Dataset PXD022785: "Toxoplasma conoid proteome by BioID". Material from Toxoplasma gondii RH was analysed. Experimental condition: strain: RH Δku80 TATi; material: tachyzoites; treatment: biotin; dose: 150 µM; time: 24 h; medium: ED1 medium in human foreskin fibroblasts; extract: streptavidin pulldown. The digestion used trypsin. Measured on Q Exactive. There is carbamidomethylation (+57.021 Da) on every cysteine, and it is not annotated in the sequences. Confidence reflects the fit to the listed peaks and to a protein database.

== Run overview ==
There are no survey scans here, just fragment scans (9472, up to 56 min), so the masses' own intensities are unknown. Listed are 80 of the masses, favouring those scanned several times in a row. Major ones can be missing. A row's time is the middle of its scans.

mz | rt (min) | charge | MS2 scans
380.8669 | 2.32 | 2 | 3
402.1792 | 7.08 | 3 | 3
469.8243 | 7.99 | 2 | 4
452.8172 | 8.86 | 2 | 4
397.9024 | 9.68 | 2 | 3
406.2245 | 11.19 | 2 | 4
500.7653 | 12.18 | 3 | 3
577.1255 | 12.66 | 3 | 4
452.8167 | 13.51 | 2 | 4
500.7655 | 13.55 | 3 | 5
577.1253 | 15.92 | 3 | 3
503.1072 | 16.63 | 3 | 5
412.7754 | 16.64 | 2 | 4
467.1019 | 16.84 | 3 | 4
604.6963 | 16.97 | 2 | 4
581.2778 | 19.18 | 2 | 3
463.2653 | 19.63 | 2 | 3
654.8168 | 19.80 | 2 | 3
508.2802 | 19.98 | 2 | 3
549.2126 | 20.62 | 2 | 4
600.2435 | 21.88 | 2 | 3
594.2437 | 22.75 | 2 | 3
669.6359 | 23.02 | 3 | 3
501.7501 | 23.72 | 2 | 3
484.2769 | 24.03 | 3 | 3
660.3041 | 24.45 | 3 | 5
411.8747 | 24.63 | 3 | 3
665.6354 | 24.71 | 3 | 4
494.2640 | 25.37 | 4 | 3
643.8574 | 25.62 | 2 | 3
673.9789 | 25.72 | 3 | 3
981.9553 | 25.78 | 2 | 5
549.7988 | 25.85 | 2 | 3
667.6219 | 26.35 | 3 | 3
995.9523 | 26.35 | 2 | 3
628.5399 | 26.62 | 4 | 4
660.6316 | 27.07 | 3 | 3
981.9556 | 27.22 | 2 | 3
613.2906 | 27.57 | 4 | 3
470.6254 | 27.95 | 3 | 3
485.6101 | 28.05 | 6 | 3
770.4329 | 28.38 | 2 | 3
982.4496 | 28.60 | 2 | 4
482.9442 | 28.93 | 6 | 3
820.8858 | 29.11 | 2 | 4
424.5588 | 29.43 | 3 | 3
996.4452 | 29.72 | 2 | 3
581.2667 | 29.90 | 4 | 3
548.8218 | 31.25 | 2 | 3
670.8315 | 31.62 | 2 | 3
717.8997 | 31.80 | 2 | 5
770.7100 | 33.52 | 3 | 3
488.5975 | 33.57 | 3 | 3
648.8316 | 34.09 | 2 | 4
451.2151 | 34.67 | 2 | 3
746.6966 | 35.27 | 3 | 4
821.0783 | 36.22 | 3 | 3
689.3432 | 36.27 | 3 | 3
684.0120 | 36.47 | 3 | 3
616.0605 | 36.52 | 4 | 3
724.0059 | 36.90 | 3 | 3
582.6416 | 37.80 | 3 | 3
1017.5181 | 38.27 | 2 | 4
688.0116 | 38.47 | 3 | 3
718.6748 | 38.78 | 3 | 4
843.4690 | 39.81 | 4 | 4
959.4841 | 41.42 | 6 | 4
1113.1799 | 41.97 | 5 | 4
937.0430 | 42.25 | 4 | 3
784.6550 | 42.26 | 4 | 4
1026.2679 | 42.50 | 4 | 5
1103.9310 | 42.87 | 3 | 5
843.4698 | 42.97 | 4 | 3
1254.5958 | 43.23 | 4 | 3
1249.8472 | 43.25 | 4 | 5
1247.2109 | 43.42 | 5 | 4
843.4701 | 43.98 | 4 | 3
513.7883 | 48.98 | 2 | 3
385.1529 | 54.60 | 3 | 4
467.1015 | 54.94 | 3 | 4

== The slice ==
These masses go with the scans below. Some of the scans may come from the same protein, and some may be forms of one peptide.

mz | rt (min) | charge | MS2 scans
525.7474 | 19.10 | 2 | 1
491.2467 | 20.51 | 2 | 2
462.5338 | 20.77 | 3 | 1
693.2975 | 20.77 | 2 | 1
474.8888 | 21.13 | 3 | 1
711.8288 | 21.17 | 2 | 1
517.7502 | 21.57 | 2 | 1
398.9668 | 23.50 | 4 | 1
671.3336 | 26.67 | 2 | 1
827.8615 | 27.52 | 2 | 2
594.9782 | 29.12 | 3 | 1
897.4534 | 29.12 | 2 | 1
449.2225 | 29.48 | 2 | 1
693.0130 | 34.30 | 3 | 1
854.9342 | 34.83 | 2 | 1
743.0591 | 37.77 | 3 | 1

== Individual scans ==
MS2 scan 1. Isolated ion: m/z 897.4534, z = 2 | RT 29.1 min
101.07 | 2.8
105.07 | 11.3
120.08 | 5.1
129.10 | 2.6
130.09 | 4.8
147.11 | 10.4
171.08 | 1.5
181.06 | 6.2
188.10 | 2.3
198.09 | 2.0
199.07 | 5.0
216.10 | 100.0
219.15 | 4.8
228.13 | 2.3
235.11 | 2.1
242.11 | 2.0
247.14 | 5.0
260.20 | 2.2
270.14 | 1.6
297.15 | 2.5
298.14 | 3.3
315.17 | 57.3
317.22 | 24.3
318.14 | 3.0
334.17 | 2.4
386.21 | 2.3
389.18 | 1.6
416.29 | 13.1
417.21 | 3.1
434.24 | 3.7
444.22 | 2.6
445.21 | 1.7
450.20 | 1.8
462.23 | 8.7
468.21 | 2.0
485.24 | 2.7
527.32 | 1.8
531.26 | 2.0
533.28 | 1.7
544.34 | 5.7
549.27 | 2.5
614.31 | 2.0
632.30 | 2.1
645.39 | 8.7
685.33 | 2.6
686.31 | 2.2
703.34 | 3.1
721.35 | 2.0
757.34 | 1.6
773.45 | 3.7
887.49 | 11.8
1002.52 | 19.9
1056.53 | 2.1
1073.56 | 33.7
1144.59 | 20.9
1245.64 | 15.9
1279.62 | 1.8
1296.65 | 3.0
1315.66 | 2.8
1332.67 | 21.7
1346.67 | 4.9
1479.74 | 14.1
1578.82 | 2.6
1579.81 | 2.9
Ions assigned: 101.07 imm. Q, 120.08 imm. F, 129.10 y1-H2O, 130.09 y1-NH3, 147.11 y1, 188.10 a2, 198.09 b2-H2O, 199.07 b2-NH3, 216.10 b2, 219.15 internal-VF-CO, 228.13 internal-QV, 235.11 internal-FS, 247.14 internal-VF, 260.20 y2, 297.15 b3-H2O, 298.14 b3-NH3, 315.17 b3, 317.22 y3, 334.17 internal-VFS, 416.29 y4, 434.24 a4, 444.22 b4-H2O, 445.21 b4-NH3, 462.23 b4, 527.32 y5-NH3, 531.26 b5-H2O, 544.34 y5, 549.27 b5, 632.30 b6-H2O, 645.39 y6, 703.34 b7-H2O, 721.35 b7, 773.45 y7, 887.49 y8, 1002.52 y9, 1056.53 y10-NH3, 1073.56 y10, 1144.59 y11, 1245.64 y12, 1315.66 y13-NH3, 1332.67 y13, 1479.74 y14, 1578.82 y15, 1579.81 y15 M+1
Suggested sequence: SQVFSTAADNQTQVGIK
Chance of being right: 99%
Could also be: none

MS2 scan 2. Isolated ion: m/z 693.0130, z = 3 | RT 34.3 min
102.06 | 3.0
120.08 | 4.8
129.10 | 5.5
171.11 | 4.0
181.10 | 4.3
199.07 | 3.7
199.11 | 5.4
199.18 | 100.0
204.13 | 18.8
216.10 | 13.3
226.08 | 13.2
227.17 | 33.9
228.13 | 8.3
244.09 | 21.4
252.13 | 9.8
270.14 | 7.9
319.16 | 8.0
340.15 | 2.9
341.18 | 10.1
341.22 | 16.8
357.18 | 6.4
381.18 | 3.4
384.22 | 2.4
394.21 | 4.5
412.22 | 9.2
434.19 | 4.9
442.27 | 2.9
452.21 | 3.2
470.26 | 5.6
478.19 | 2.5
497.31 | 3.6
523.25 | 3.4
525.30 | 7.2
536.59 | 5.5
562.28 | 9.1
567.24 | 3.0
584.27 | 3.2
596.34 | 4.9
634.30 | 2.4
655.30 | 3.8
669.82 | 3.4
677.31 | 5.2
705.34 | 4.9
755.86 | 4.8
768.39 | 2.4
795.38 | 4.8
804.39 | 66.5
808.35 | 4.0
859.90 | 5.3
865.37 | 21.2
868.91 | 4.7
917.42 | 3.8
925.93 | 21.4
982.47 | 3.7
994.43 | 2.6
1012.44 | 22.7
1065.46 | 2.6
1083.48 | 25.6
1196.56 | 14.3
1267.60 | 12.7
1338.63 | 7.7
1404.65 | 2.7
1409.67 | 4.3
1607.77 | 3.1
Ions assigned: 102.06 imm. E, 120.08 imm. F, 129.10 y1-H2O, 171.11 internal-PT-CO, 181.10 internal-PT-H2O, 199.11 internal-PT, 199.18 a2, 204.13 y2, 216.10 internal-NE-CO, 226.08 internal-NE-H2O, 227.17 b2, 228.13 internal-IN, 244.09 internal-NE, 252.13 internal-PTA-H2O, 270.14 internal-PTA, 319.16 y3, 341.18 internal-PTAA, 341.22 b3, 357.18 internal-INE, 412.22 internal-PTAAA, 434.19 y4, 442.27 a4, 470.26 b4, 525.30 internal-PTAAAL, 562.28 y5, 634.30 y12++, 669.82 y13++, 677.31 y6, 705.34 y14++, 755.86 y15++, 795.38 y16-H2O++, 804.39 y16++, 808.35 y7, 859.90 y17-H2O++, 865.37 y8, 868.91 y17++, 917.42 y18-NH3++, 925.93 y18++, 982.47 y19++, 994.43 y9-H2O, 1012.44 y9, 1065.46 y10-H2O, 1083.48 y10, 1196.56 y11, 1267.60 y12, 1338.63 y13, 1409.67 y14, 1607.77 y16
Suggested sequence: IINEPTAAALAFGMDKDDGK
Chance of being right: 99%
Could also be: none

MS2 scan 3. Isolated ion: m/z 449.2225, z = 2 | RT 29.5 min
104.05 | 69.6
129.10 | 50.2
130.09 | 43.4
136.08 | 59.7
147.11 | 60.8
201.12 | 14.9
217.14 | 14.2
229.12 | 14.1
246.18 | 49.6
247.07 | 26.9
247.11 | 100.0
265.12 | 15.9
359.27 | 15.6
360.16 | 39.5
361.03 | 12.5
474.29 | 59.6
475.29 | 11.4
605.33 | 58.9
Ions assigned: 104.05 imm. M, 129.10 y1-H2O, 130.09 y1-NH3, 136.08 imm. Y, 147.11 y1, 201.12 internal-DI-CO, 229.12 internal-DI, 246.18 y2, 247.07 internal-MD, 265.12 a2, 359.27 y3, 360.16 internal-MDI, 474.29 y4, 605.33 y5
Suggested sequence: EYMDIVK
Chance of being right: 99%
Could also be: none

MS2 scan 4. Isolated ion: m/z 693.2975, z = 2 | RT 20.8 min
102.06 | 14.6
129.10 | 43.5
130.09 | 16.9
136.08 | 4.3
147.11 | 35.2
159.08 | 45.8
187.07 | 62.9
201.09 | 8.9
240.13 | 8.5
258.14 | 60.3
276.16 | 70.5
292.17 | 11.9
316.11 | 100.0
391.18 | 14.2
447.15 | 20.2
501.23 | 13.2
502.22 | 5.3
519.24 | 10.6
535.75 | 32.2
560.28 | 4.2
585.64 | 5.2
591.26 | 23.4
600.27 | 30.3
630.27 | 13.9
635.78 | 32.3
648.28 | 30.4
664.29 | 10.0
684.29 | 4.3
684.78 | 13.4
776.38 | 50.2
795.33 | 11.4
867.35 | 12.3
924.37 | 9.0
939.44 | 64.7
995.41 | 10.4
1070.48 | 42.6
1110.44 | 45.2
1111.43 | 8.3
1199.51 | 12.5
Ions assigned: 102.06 imm. E, 129.10 y1-H2O, 130.09 y1-NH3, 136.08 imm. Y, 147.11 y1, 159.08 a2, 187.07 b2, 201.09 internal-AE, 258.14 y2-H2O, 276.16 y2, 292.17 internal-YK, 316.11 b3, 391.18 y3, 447.15 b4, 501.23 y4-H2O, 502.22 y4-NH3, 519.24 y4, 535.75 y8++, 591.26 y9-H2O++, 600.27 y9++, 630.27 y5-H2O, 635.78 y10++, 648.28 y5, 684.29 precursor-H2O++, 684.78 precursor-NH3++, 776.38 y6, 867.35 b7, 939.44 y7, 995.41 b8, 1070.48 y8, 1110.44 b9, 1199.51 y9
Suggested sequence: DAEMYKEQDEK
Chance of being right: 99%
Could also be: none

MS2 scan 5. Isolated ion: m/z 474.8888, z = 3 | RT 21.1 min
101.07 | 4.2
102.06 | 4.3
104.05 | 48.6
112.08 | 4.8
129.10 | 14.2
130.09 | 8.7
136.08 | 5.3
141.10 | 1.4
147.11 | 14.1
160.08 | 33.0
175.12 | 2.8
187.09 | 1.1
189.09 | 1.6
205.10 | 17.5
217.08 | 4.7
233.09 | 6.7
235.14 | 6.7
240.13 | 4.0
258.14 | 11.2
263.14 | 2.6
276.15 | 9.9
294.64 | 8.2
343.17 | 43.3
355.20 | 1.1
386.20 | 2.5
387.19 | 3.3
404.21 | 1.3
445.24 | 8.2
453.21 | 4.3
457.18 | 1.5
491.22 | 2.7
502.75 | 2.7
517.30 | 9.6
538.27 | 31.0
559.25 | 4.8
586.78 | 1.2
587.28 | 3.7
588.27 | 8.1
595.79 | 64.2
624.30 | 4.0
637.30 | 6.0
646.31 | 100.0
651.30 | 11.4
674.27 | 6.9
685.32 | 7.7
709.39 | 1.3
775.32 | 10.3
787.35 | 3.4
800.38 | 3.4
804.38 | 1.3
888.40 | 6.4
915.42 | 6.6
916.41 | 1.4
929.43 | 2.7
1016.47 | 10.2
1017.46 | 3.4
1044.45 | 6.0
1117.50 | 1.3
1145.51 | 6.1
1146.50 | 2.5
Ions assigned: 101.07 imm. Q, 102.06 imm. E, 104.05 imm. M, 129.10 y1-H2O, 130.09 y1-NH3, 147.11 y1, 189.09 internal-TD-CO, 205.10 a2, 217.08 internal-TD, 233.09 b2, 258.14 y2-H2O, 276.15 y2, 386.20 y3-H2O, 387.19 y3-NH3, 404.21 y3, 445.24 y7++, 502.75 y8++, 517.30 y4, 538.27 y9++, 586.78 y10-H2O++, 587.28 y10-NH3++, 595.79 y10++, 637.30 y11-H2O++, 646.31 y11++
Suggested sequence: MTDADRTDLQEK
Chance of being right: 99%
Could also be: none

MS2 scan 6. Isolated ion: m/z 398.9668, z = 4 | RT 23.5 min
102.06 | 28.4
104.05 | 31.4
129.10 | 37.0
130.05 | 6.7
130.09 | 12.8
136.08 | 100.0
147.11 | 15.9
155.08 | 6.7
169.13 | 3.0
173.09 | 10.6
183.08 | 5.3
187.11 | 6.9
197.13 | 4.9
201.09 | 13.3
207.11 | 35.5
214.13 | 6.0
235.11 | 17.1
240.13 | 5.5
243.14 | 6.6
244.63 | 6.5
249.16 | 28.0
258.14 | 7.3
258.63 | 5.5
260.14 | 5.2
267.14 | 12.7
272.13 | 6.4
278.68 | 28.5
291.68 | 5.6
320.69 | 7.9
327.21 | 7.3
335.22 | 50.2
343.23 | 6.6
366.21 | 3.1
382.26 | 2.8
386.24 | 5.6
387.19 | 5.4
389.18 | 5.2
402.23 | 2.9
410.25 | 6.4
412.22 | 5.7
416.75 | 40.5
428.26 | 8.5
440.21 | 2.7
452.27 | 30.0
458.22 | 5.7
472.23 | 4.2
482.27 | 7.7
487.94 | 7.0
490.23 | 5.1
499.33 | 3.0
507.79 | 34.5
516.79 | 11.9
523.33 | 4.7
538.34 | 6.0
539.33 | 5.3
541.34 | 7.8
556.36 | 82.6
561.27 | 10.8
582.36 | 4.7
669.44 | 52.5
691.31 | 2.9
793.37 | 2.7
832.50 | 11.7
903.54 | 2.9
Ions assigned: 102.06 imm. E, 104.05 imm. M, 129.10 y1-H2O, 130.09 y1-NH3, 136.08 imm. Y, 147.11 y1, 155.08 internal-TA-H2O, 169.13 internal-PV-CO, 173.09 internal-TA, 183.08 internal-AE-H2O, 197.13 internal-PV, 201.09 internal-AE, 207.11 internal-AY-CO, 214.13 internal-GR, 235.11 internal-AY, 260.14 b2, 272.13 b5-H2O++, 278.68 y5++, 327.21 internal-IGR, 335.22 y6++, 343.23 y3, 389.18 b3, 410.25 internal-GRPV, 416.75 y7++, 452.27 y8++, 487.94 y13+++, 490.23 b4, 499.33 y4, 507.79 y9-H2O++, 516.79 y9++, 539.33 y5-NH3, 556.36 y5, 561.27 b5, 669.44 y6, 832.50 y7, 903.54 y8
Suggested sequence: MKETAEAYIGRPVK
Chance of being right: 99%
Could also be: none

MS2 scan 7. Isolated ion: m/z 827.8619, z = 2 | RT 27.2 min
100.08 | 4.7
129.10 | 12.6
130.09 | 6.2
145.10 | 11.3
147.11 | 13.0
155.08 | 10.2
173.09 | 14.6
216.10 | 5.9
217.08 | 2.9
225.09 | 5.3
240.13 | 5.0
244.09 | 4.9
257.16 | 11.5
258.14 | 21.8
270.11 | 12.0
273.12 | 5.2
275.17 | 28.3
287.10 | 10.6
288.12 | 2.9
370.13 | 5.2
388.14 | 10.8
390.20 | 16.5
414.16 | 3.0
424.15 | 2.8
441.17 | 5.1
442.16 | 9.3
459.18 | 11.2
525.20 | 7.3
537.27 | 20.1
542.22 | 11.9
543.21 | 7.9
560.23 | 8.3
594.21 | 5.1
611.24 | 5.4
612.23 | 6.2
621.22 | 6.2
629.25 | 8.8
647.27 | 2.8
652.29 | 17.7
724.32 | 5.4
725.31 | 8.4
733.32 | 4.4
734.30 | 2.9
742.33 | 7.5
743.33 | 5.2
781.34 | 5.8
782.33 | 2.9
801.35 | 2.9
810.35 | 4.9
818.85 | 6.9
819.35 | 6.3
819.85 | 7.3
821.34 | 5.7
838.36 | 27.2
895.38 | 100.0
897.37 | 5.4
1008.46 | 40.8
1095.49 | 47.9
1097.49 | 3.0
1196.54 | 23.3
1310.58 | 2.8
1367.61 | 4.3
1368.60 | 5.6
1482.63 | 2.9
Ions assigned: 129.10 y1-H2O, 130.09 y1-NH3, 145.10 a2, 147.11 y1, 155.08 b2-H2O, 173.09 b2, 216.10 internal-NT, 217.08 internal-TN[Deamidated], 244.09 internal-DQ, 257.16 y2-H2O, 258.14 y2-NH3, 270.11 b3-H2O, 273.12 internal-GNT, 275.17 y2, 287.10 internal-N[Deamidated]GN, 288.12 b3, 388.14 internal-TN[Deamidated]GN, 390.20 y3, 441.17 b5-H2O, 442.16 b5-NH3, 459.18 b5, 537.27 y4, 542.22 b6-H2O, 543.21 b6-NH3, 560.23 b6, 629.25 b7-H2O, 652.29 y5, 742.33 b8-H2O, 781.34 y6, 818.85 precursor-H2O++, 819.35 precursor-NH3++, 819.85 precursor-NH3++ M+1, 821.34 y7-NH3, 838.36 y7, 895.38 y8, 1008.46 y9, 1095.49 y10, 1196.54 y11, 1310.58 y12, 1367.61 y13, 1482.63 y14
Suggested sequence: ATN[Deamidated]GNTSLGGEDFDQK
Chance of being right: 99%
Could also be: none

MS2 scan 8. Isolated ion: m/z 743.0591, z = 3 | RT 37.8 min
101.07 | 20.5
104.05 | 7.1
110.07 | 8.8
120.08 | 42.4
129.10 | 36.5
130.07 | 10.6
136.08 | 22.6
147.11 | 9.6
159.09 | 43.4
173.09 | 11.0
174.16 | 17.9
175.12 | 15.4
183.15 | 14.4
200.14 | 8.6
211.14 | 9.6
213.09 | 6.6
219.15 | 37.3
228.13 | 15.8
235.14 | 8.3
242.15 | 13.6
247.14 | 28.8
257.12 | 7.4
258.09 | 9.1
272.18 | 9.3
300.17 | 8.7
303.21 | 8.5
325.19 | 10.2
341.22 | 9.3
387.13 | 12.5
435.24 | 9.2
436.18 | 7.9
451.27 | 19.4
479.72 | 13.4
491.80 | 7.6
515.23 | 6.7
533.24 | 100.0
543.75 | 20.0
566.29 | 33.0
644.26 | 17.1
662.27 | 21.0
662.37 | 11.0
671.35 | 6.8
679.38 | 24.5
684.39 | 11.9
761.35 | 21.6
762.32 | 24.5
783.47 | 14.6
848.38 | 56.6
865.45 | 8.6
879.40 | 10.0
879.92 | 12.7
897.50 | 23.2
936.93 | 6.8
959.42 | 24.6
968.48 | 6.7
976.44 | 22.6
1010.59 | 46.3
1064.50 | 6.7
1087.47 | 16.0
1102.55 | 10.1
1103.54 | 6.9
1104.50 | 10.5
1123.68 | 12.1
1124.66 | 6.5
Ions assigned: 101.07 imm. Q, 129.10 y1-H2O, 147.11 y1, 200.14 b2, 228.13 internal-GGL, 242.15 internal-LQ, 257.12 internal-QQ, 258.09 internal-PC, 341.22 internal-GGLL, 387.13 internal-EPC, 436.18 y3, 479.72 y8-H2O++, 515.23 y4-H2O, 533.24 y4, 543.75 y9-H2O++, 644.26 y5-H2O, 684.39 b6, 761.35 y6, 783.47 b7, 848.38 y7, 897.50 b9, 959.42 y8-NH3, 976.44 y8, 1010.59 b10, 1087.47 y9-NH3, 1104.50 y9, 1123.68 b11
Suggested sequence: AKLEELVGGLLQQSVEPCEK
Chance of being right: 99%
Could also be: none

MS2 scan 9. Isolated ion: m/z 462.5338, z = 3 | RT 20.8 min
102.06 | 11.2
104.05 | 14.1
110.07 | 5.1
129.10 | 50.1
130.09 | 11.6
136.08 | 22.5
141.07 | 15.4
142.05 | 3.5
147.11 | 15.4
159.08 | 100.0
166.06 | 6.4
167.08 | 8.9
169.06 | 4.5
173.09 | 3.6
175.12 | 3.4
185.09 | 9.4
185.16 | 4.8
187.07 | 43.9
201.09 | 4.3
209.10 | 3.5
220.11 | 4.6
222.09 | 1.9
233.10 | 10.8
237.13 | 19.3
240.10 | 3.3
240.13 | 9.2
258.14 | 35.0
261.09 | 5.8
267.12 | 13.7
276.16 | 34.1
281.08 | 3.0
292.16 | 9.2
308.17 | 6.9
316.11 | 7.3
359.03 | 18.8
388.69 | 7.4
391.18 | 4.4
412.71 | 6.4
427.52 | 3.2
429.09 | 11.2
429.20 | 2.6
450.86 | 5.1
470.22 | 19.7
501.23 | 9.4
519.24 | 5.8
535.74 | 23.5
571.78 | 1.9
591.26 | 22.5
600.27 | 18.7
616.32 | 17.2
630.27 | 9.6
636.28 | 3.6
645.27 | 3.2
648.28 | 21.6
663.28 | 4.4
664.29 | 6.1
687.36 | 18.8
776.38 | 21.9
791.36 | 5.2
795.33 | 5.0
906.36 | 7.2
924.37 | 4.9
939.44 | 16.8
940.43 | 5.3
The same neutral mass as scan 4, at another charge and at about the same time. Shared peaks include scan 4's y2, y3, y4, y5, y6, y7, y8++ and y9++.
Ions assigned: 102.06 imm. E, 104.05 imm. M, 129.10 y1-H2O, 130.09 y1-NH3, 136.08 imm. Y, 147.11 y1, 159.08 a2, 169.06 b2-H2O, 173.09 internal-AE-CO, 187.07 b2, 201.09 internal-AE, 233.10 internal-EM-CO, 258.14 y2-H2O, 261.09 internal-EM, 276.16 y2, 292.16 internal-YK, 316.11 b3, 388.69 y6++, 391.18 y3, 470.22 y7++, 501.23 y4-H2O, 519.24 y4, 535.74 y8++, 591.26 y9-H2O++, 600.27 y9++, 630.27 y5-H2O, 648.28 y5, 776.38 y6, 939.44 y7
Suggested sequence: DAEMYKEQDEK
Chance of being right: 99%
Could also be: none

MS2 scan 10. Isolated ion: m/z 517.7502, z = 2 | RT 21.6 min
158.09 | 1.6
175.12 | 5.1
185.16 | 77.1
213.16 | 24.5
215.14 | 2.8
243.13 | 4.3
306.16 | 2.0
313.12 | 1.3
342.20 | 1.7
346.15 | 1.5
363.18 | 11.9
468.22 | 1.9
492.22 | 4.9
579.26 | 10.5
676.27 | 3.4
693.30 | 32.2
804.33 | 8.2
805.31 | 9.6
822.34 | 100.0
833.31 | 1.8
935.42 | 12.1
Ions assigned: 158.09 y1-NH3, 175.12 y1, 185.16 a2, 213.16 b2, 215.14 internal-IE-CO, 243.13 internal-IE, 306.16 y2, 342.20 b3, 346.15 y3-NH3, 363.18 y3, 468.22 y8++, 492.22 y4, 579.26 y5, 676.27 y6-NH3, 693.30 y6, 804.33 y7-H2O, 805.31 y7-NH3, 822.34 y7, 935.42 y8
Suggested sequence: VIENSEGMR
Chance of being right: 99%
Could also be: none

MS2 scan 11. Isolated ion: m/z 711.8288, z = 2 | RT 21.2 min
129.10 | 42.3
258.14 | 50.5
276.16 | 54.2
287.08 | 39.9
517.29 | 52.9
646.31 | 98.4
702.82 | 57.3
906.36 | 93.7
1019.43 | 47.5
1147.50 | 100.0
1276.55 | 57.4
Same neutral mass as scan 5, in a different charge state and at about the same time. Recurring here: scan 5's y2, y4 and y11++.
Ions assigned: 129.10 y1-H2O, 258.14 y2-H2O, 276.16 y2, 517.29 y4, 646.31 y11++, 702.82 precursor-H2O++, 906.36 b8, 1019.43 b9, 1147.50 b10, 1276.55 b11
Suggested sequence: MTDADRTDLQEK
Chance of being right: 90%
Could also be: none

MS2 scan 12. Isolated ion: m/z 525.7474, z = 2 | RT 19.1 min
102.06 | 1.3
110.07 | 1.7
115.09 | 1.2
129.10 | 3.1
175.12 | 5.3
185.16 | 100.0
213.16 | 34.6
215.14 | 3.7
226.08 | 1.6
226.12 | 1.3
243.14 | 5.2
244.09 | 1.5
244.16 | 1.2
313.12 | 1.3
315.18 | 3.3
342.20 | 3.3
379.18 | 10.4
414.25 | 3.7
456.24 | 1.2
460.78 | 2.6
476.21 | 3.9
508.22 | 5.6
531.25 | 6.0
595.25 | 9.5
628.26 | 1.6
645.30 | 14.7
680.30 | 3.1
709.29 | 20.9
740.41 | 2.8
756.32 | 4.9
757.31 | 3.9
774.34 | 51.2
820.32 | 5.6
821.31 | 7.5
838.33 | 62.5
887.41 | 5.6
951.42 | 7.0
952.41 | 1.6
Against scan 10, this peptide measures about 15.99 Da heavier. The peaks in common include scan 10's b2, b3 and y1. Shifted by that mass: scan 10's y3 to 379.18, y4 to 508.22, y5 to 595.25, y6 to 709.29, y7 to 838.33.
Ions assigned: 102.06 imm. E, 175.12 y1, 185.16 a2, 213.16 b2, 215.14 internal-IE-CO, 226.08 internal-EN-H2O, 243.14 internal-IE, 244.09 internal-EN, 315.18 y3-CH4SO, 342.20 b3, 379.18 y3, 456.24 b4, 476.21 y8++, 508.22 y4, 531.25 y5-CH4SO, 595.25 y5, 645.30 y6-CH4SO, 709.29 y6, 774.34 y7-CH4SO, 820.32 y7-H2O, 821.31 y7-NH3, 838.33 y7, 951.42 y8
Suggested sequence: VIENSEGM[Oxidation]R
Chance of being right: 99%
Could also be: none

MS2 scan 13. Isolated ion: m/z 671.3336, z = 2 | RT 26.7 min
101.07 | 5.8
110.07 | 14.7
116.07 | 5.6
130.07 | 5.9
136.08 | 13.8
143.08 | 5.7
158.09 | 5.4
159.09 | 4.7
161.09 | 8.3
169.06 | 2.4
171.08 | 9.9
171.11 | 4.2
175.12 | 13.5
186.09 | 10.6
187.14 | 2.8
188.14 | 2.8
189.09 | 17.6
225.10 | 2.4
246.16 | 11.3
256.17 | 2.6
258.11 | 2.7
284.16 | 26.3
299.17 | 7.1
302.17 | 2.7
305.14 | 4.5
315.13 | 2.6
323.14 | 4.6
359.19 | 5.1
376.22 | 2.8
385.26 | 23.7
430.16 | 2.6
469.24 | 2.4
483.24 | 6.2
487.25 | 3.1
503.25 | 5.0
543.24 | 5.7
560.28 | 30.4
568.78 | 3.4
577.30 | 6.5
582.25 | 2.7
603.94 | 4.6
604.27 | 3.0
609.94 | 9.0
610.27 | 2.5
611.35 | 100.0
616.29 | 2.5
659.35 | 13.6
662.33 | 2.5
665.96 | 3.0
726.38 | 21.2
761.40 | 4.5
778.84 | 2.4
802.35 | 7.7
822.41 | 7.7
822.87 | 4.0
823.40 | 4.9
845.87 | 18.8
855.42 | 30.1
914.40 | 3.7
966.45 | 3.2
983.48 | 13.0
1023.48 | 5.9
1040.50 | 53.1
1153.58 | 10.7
Ions assigned: 101.07 imm. Q, 158.09 y1-NH3, 161.09 a2, 171.08 b2-H2O, 171.11 internal-LG, 175.12 y1, 186.09 internal-GQ, 189.09 b2, 258.11 internal-QE, 284.16 b3-H2O, 299.17 internal-LGQ, 302.17 b3, 315.13 internal-GQE, 359.19 b4, 385.26 y3, 430.16 internal-GQED, 469.24 b5-H2O, 483.24 y8-H2O++, 487.25 b5, 568.78 y10-NH3++, 577.30 y10++, 611.35 y5, 616.29 b6, 662.33 precursor-H2O++, 726.38 y6, 855.42 y7, 966.45 y8-NH3, 983.48 y8, 1023.48 y9-NH3, 1040.50 y9, 1153.58 y10
Suggested sequence: STLGQEDPEPIR
Chance of being right: 99%
Could also be: none

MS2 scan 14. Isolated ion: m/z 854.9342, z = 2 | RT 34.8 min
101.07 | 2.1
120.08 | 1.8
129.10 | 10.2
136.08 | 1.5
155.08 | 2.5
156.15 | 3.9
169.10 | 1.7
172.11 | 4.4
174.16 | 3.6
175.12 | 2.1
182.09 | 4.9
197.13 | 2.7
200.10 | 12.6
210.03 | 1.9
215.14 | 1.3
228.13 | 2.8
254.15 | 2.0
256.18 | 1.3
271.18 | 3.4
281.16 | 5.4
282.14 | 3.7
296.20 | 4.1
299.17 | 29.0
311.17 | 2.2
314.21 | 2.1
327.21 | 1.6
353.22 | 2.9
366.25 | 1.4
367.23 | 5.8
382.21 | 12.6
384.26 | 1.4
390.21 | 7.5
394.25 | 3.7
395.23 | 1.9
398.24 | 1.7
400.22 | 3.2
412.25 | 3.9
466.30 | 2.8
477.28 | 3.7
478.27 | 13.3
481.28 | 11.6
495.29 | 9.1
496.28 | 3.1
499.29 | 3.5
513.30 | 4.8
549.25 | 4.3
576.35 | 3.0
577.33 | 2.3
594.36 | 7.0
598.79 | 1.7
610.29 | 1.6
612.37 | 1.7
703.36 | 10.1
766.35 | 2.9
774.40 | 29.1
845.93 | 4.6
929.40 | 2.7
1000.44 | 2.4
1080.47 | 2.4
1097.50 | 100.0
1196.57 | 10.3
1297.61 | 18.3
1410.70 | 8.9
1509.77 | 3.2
Ions assigned: 101.07 a1, 120.08 imm. F, 136.08 imm. Y, 169.10 internal-PA, 172.11 a2, 175.12 y1, 182.09 b2-H2O, 197.13 internal-VP, 200.10 b2, 215.14 internal-IT, 271.18 a3, 281.16 b3-H2O, 282.14 b3-NH3, 296.20 internal-VIT-H2O, 299.17 b3, 314.21 internal-VIT, 384.26 a4, 390.21 y3, 394.25 b4-H2O, 395.23 b4-NH3, 412.25 b4, 495.29 b5-H2O, 496.28 b5-NH3, 513.30 b5, 549.25 y9++, 594.36 b6-H2O, 598.79 y10++, 612.37 b6, 766.35 y6, 845.93 precursor-H2O++, 929.40 y7, 1000.44 y8, 1080.47 y9-NH3, 1097.50 y9, 1196.57 y10, 1297.61 y11, 1410.70 y12, 1509.77 y13
Suggested sequence: QAVITVPAYFNDSQR
Chance of being right: 99%
Could also be: none

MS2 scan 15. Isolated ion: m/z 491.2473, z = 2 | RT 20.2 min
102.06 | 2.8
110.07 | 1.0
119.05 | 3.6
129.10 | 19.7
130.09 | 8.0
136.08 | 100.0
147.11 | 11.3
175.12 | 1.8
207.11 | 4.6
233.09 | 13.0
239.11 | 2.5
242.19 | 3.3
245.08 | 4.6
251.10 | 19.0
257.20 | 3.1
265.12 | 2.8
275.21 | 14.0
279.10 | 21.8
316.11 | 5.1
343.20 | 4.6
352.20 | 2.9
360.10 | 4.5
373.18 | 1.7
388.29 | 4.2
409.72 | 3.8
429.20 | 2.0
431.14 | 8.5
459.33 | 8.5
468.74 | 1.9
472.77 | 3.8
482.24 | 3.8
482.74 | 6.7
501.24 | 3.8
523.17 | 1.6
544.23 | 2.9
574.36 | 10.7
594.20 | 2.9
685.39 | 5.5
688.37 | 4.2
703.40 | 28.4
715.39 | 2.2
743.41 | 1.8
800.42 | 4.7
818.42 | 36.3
Ions assigned: 102.06 imm. E, 129.10 y1-H2O, 130.09 y1-NH3, 136.08 imm. Y, 147.11 y1, 242.19 internal-IK, 245.08 internal-DE, 251.10 a2, 257.20 y2-H2O, 275.21 y2, 279.10 b2, 316.11 internal-EDA, 343.20 y6-H2O++, 352.20 y6++, 360.10 internal-DED, 388.29 y3, 409.72 y7++, 429.20 internal-EDAI, 431.14 internal-DEDA, 459.33 y4, 482.24 precursor-H2O++, 482.74 precursor-NH3++, 523.17 b4, 574.36 y5, 594.20 b5, 685.39 y6-H2O, 703.40 y6, 800.42 y7-H2O, 818.42 y7
Suggested sequence: YDEDAIKK
Chance of being right: 99%
Could also be: none

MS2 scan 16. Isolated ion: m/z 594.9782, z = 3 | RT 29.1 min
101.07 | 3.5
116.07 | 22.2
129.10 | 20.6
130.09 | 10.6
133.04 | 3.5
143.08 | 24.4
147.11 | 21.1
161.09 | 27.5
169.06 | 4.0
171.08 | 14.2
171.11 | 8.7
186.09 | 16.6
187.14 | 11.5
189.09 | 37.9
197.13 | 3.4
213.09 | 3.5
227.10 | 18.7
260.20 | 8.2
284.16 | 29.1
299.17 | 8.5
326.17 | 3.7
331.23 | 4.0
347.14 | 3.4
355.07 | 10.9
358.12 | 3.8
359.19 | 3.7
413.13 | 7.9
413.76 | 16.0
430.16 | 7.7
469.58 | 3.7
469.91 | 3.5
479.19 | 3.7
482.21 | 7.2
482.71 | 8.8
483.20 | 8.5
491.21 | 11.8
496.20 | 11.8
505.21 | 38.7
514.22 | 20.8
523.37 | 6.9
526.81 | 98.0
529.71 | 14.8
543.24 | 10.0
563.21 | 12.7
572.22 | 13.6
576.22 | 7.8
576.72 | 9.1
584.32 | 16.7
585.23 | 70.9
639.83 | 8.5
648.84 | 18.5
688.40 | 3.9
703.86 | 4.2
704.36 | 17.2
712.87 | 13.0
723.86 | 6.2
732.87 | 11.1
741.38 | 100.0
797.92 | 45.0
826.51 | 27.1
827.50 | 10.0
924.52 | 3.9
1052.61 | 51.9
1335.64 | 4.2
Against scan 13, this peptide measures about 441.26 Da heavier. Shared peaks include scan 13's b2 and b4. Shifted by that mass, divided by the ion's charge: that scan's y3 to 826.51 (y7 here), y5 to 1052.61 (y9 here), y10++ to 797.92 (y14++ here).
Ions assigned: 101.07 imm. Q, 129.10 y1-H2O, 130.09 y1-NH3, 147.11 y1, 161.09 a2, 171.08 b2-H2O, 171.11 internal-LG, 186.09 internal-GQ, 189.09 b2, 213.09 internal-DP, 227.10 internal-PE, 260.20 y2, 284.16 b3-H2O, 299.17 internal-LGQ, 331.23 y3, 359.19 b4, 413.76 y7++, 430.16 internal-GQED, 526.81 y9++, 584.32 y10++, 648.84 y11++, 703.86 y12-H2O++, 704.36 y12-NH3++, 712.87 y12++, 732.87 y13-NH3++, 741.38 y13++, 797.92 y14++, 826.51 y7, 1052.61 y9
Suggested sequence: STLGQEDPEPIREALK
Chance of being right: 99%
Could also be: none

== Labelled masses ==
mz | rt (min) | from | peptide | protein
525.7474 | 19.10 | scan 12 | VIENSEGM[Oxidation]R | Heat shock protein (B6KHU4)
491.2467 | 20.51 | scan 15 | YDEDAIKK | Heat shock protein (B6KHU4)
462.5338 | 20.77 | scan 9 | DAEMYKEQDEK | Heat shock protein (B6KHU4)
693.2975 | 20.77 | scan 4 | DAEMYKEQDEK | Heat shock protein (B6KHU4)
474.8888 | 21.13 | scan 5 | MTDADRTDLQEK | Heat shock protein (B6KHU4)
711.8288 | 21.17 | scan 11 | MTDADRTDLQEK | Heat shock protein (B6KHU4)
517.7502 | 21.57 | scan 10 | VIENSEGMR | Heat shock protein (B6KHU4)
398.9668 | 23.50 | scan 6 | MKETAEAYIGRPVK | Heat shock protein (B6KHU4)
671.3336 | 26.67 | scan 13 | STLGQEDPEPIR | Heat shock protein (B6KHU4)
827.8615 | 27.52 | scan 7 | ATN[Deamidated]GNTSLGGEDFDQK | Heat shock protein (B6KHU4)
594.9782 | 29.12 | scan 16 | STLGQEDPEPIREALK | Heat shock protein (B6KHU4)
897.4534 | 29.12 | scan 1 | SQVFSTAADNQTQVGIK | Heat shock protein (B6KHU4)
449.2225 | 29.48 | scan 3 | EYMDIVK | leucine--tRNA ligase (V4ZJI5)
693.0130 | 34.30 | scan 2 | IINEPTAAALAFGMDKDDGK | Heat shock protein (B6KHU4)
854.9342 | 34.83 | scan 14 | QAVITVPAYFNDSQR | Heat shock protein (B6KHU4)
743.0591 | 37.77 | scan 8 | AKLEELVGGLLQQSVEPCEK | Heat shock protein (B6KHU4)

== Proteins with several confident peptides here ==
- Scans 1, 2, 4, 5, 6, 7, 8, 9, 10, 11, 12, 13, 14, 15 and 16: 12 peptides of Heat shock protein (BN1205_000570, B6KHU4). These scans cover residues 131-139, 182-189, 228-256, 273-292, 320-335, 403-422, 523-539, 618-628, 657-668 and 674-689 of its 728 residues.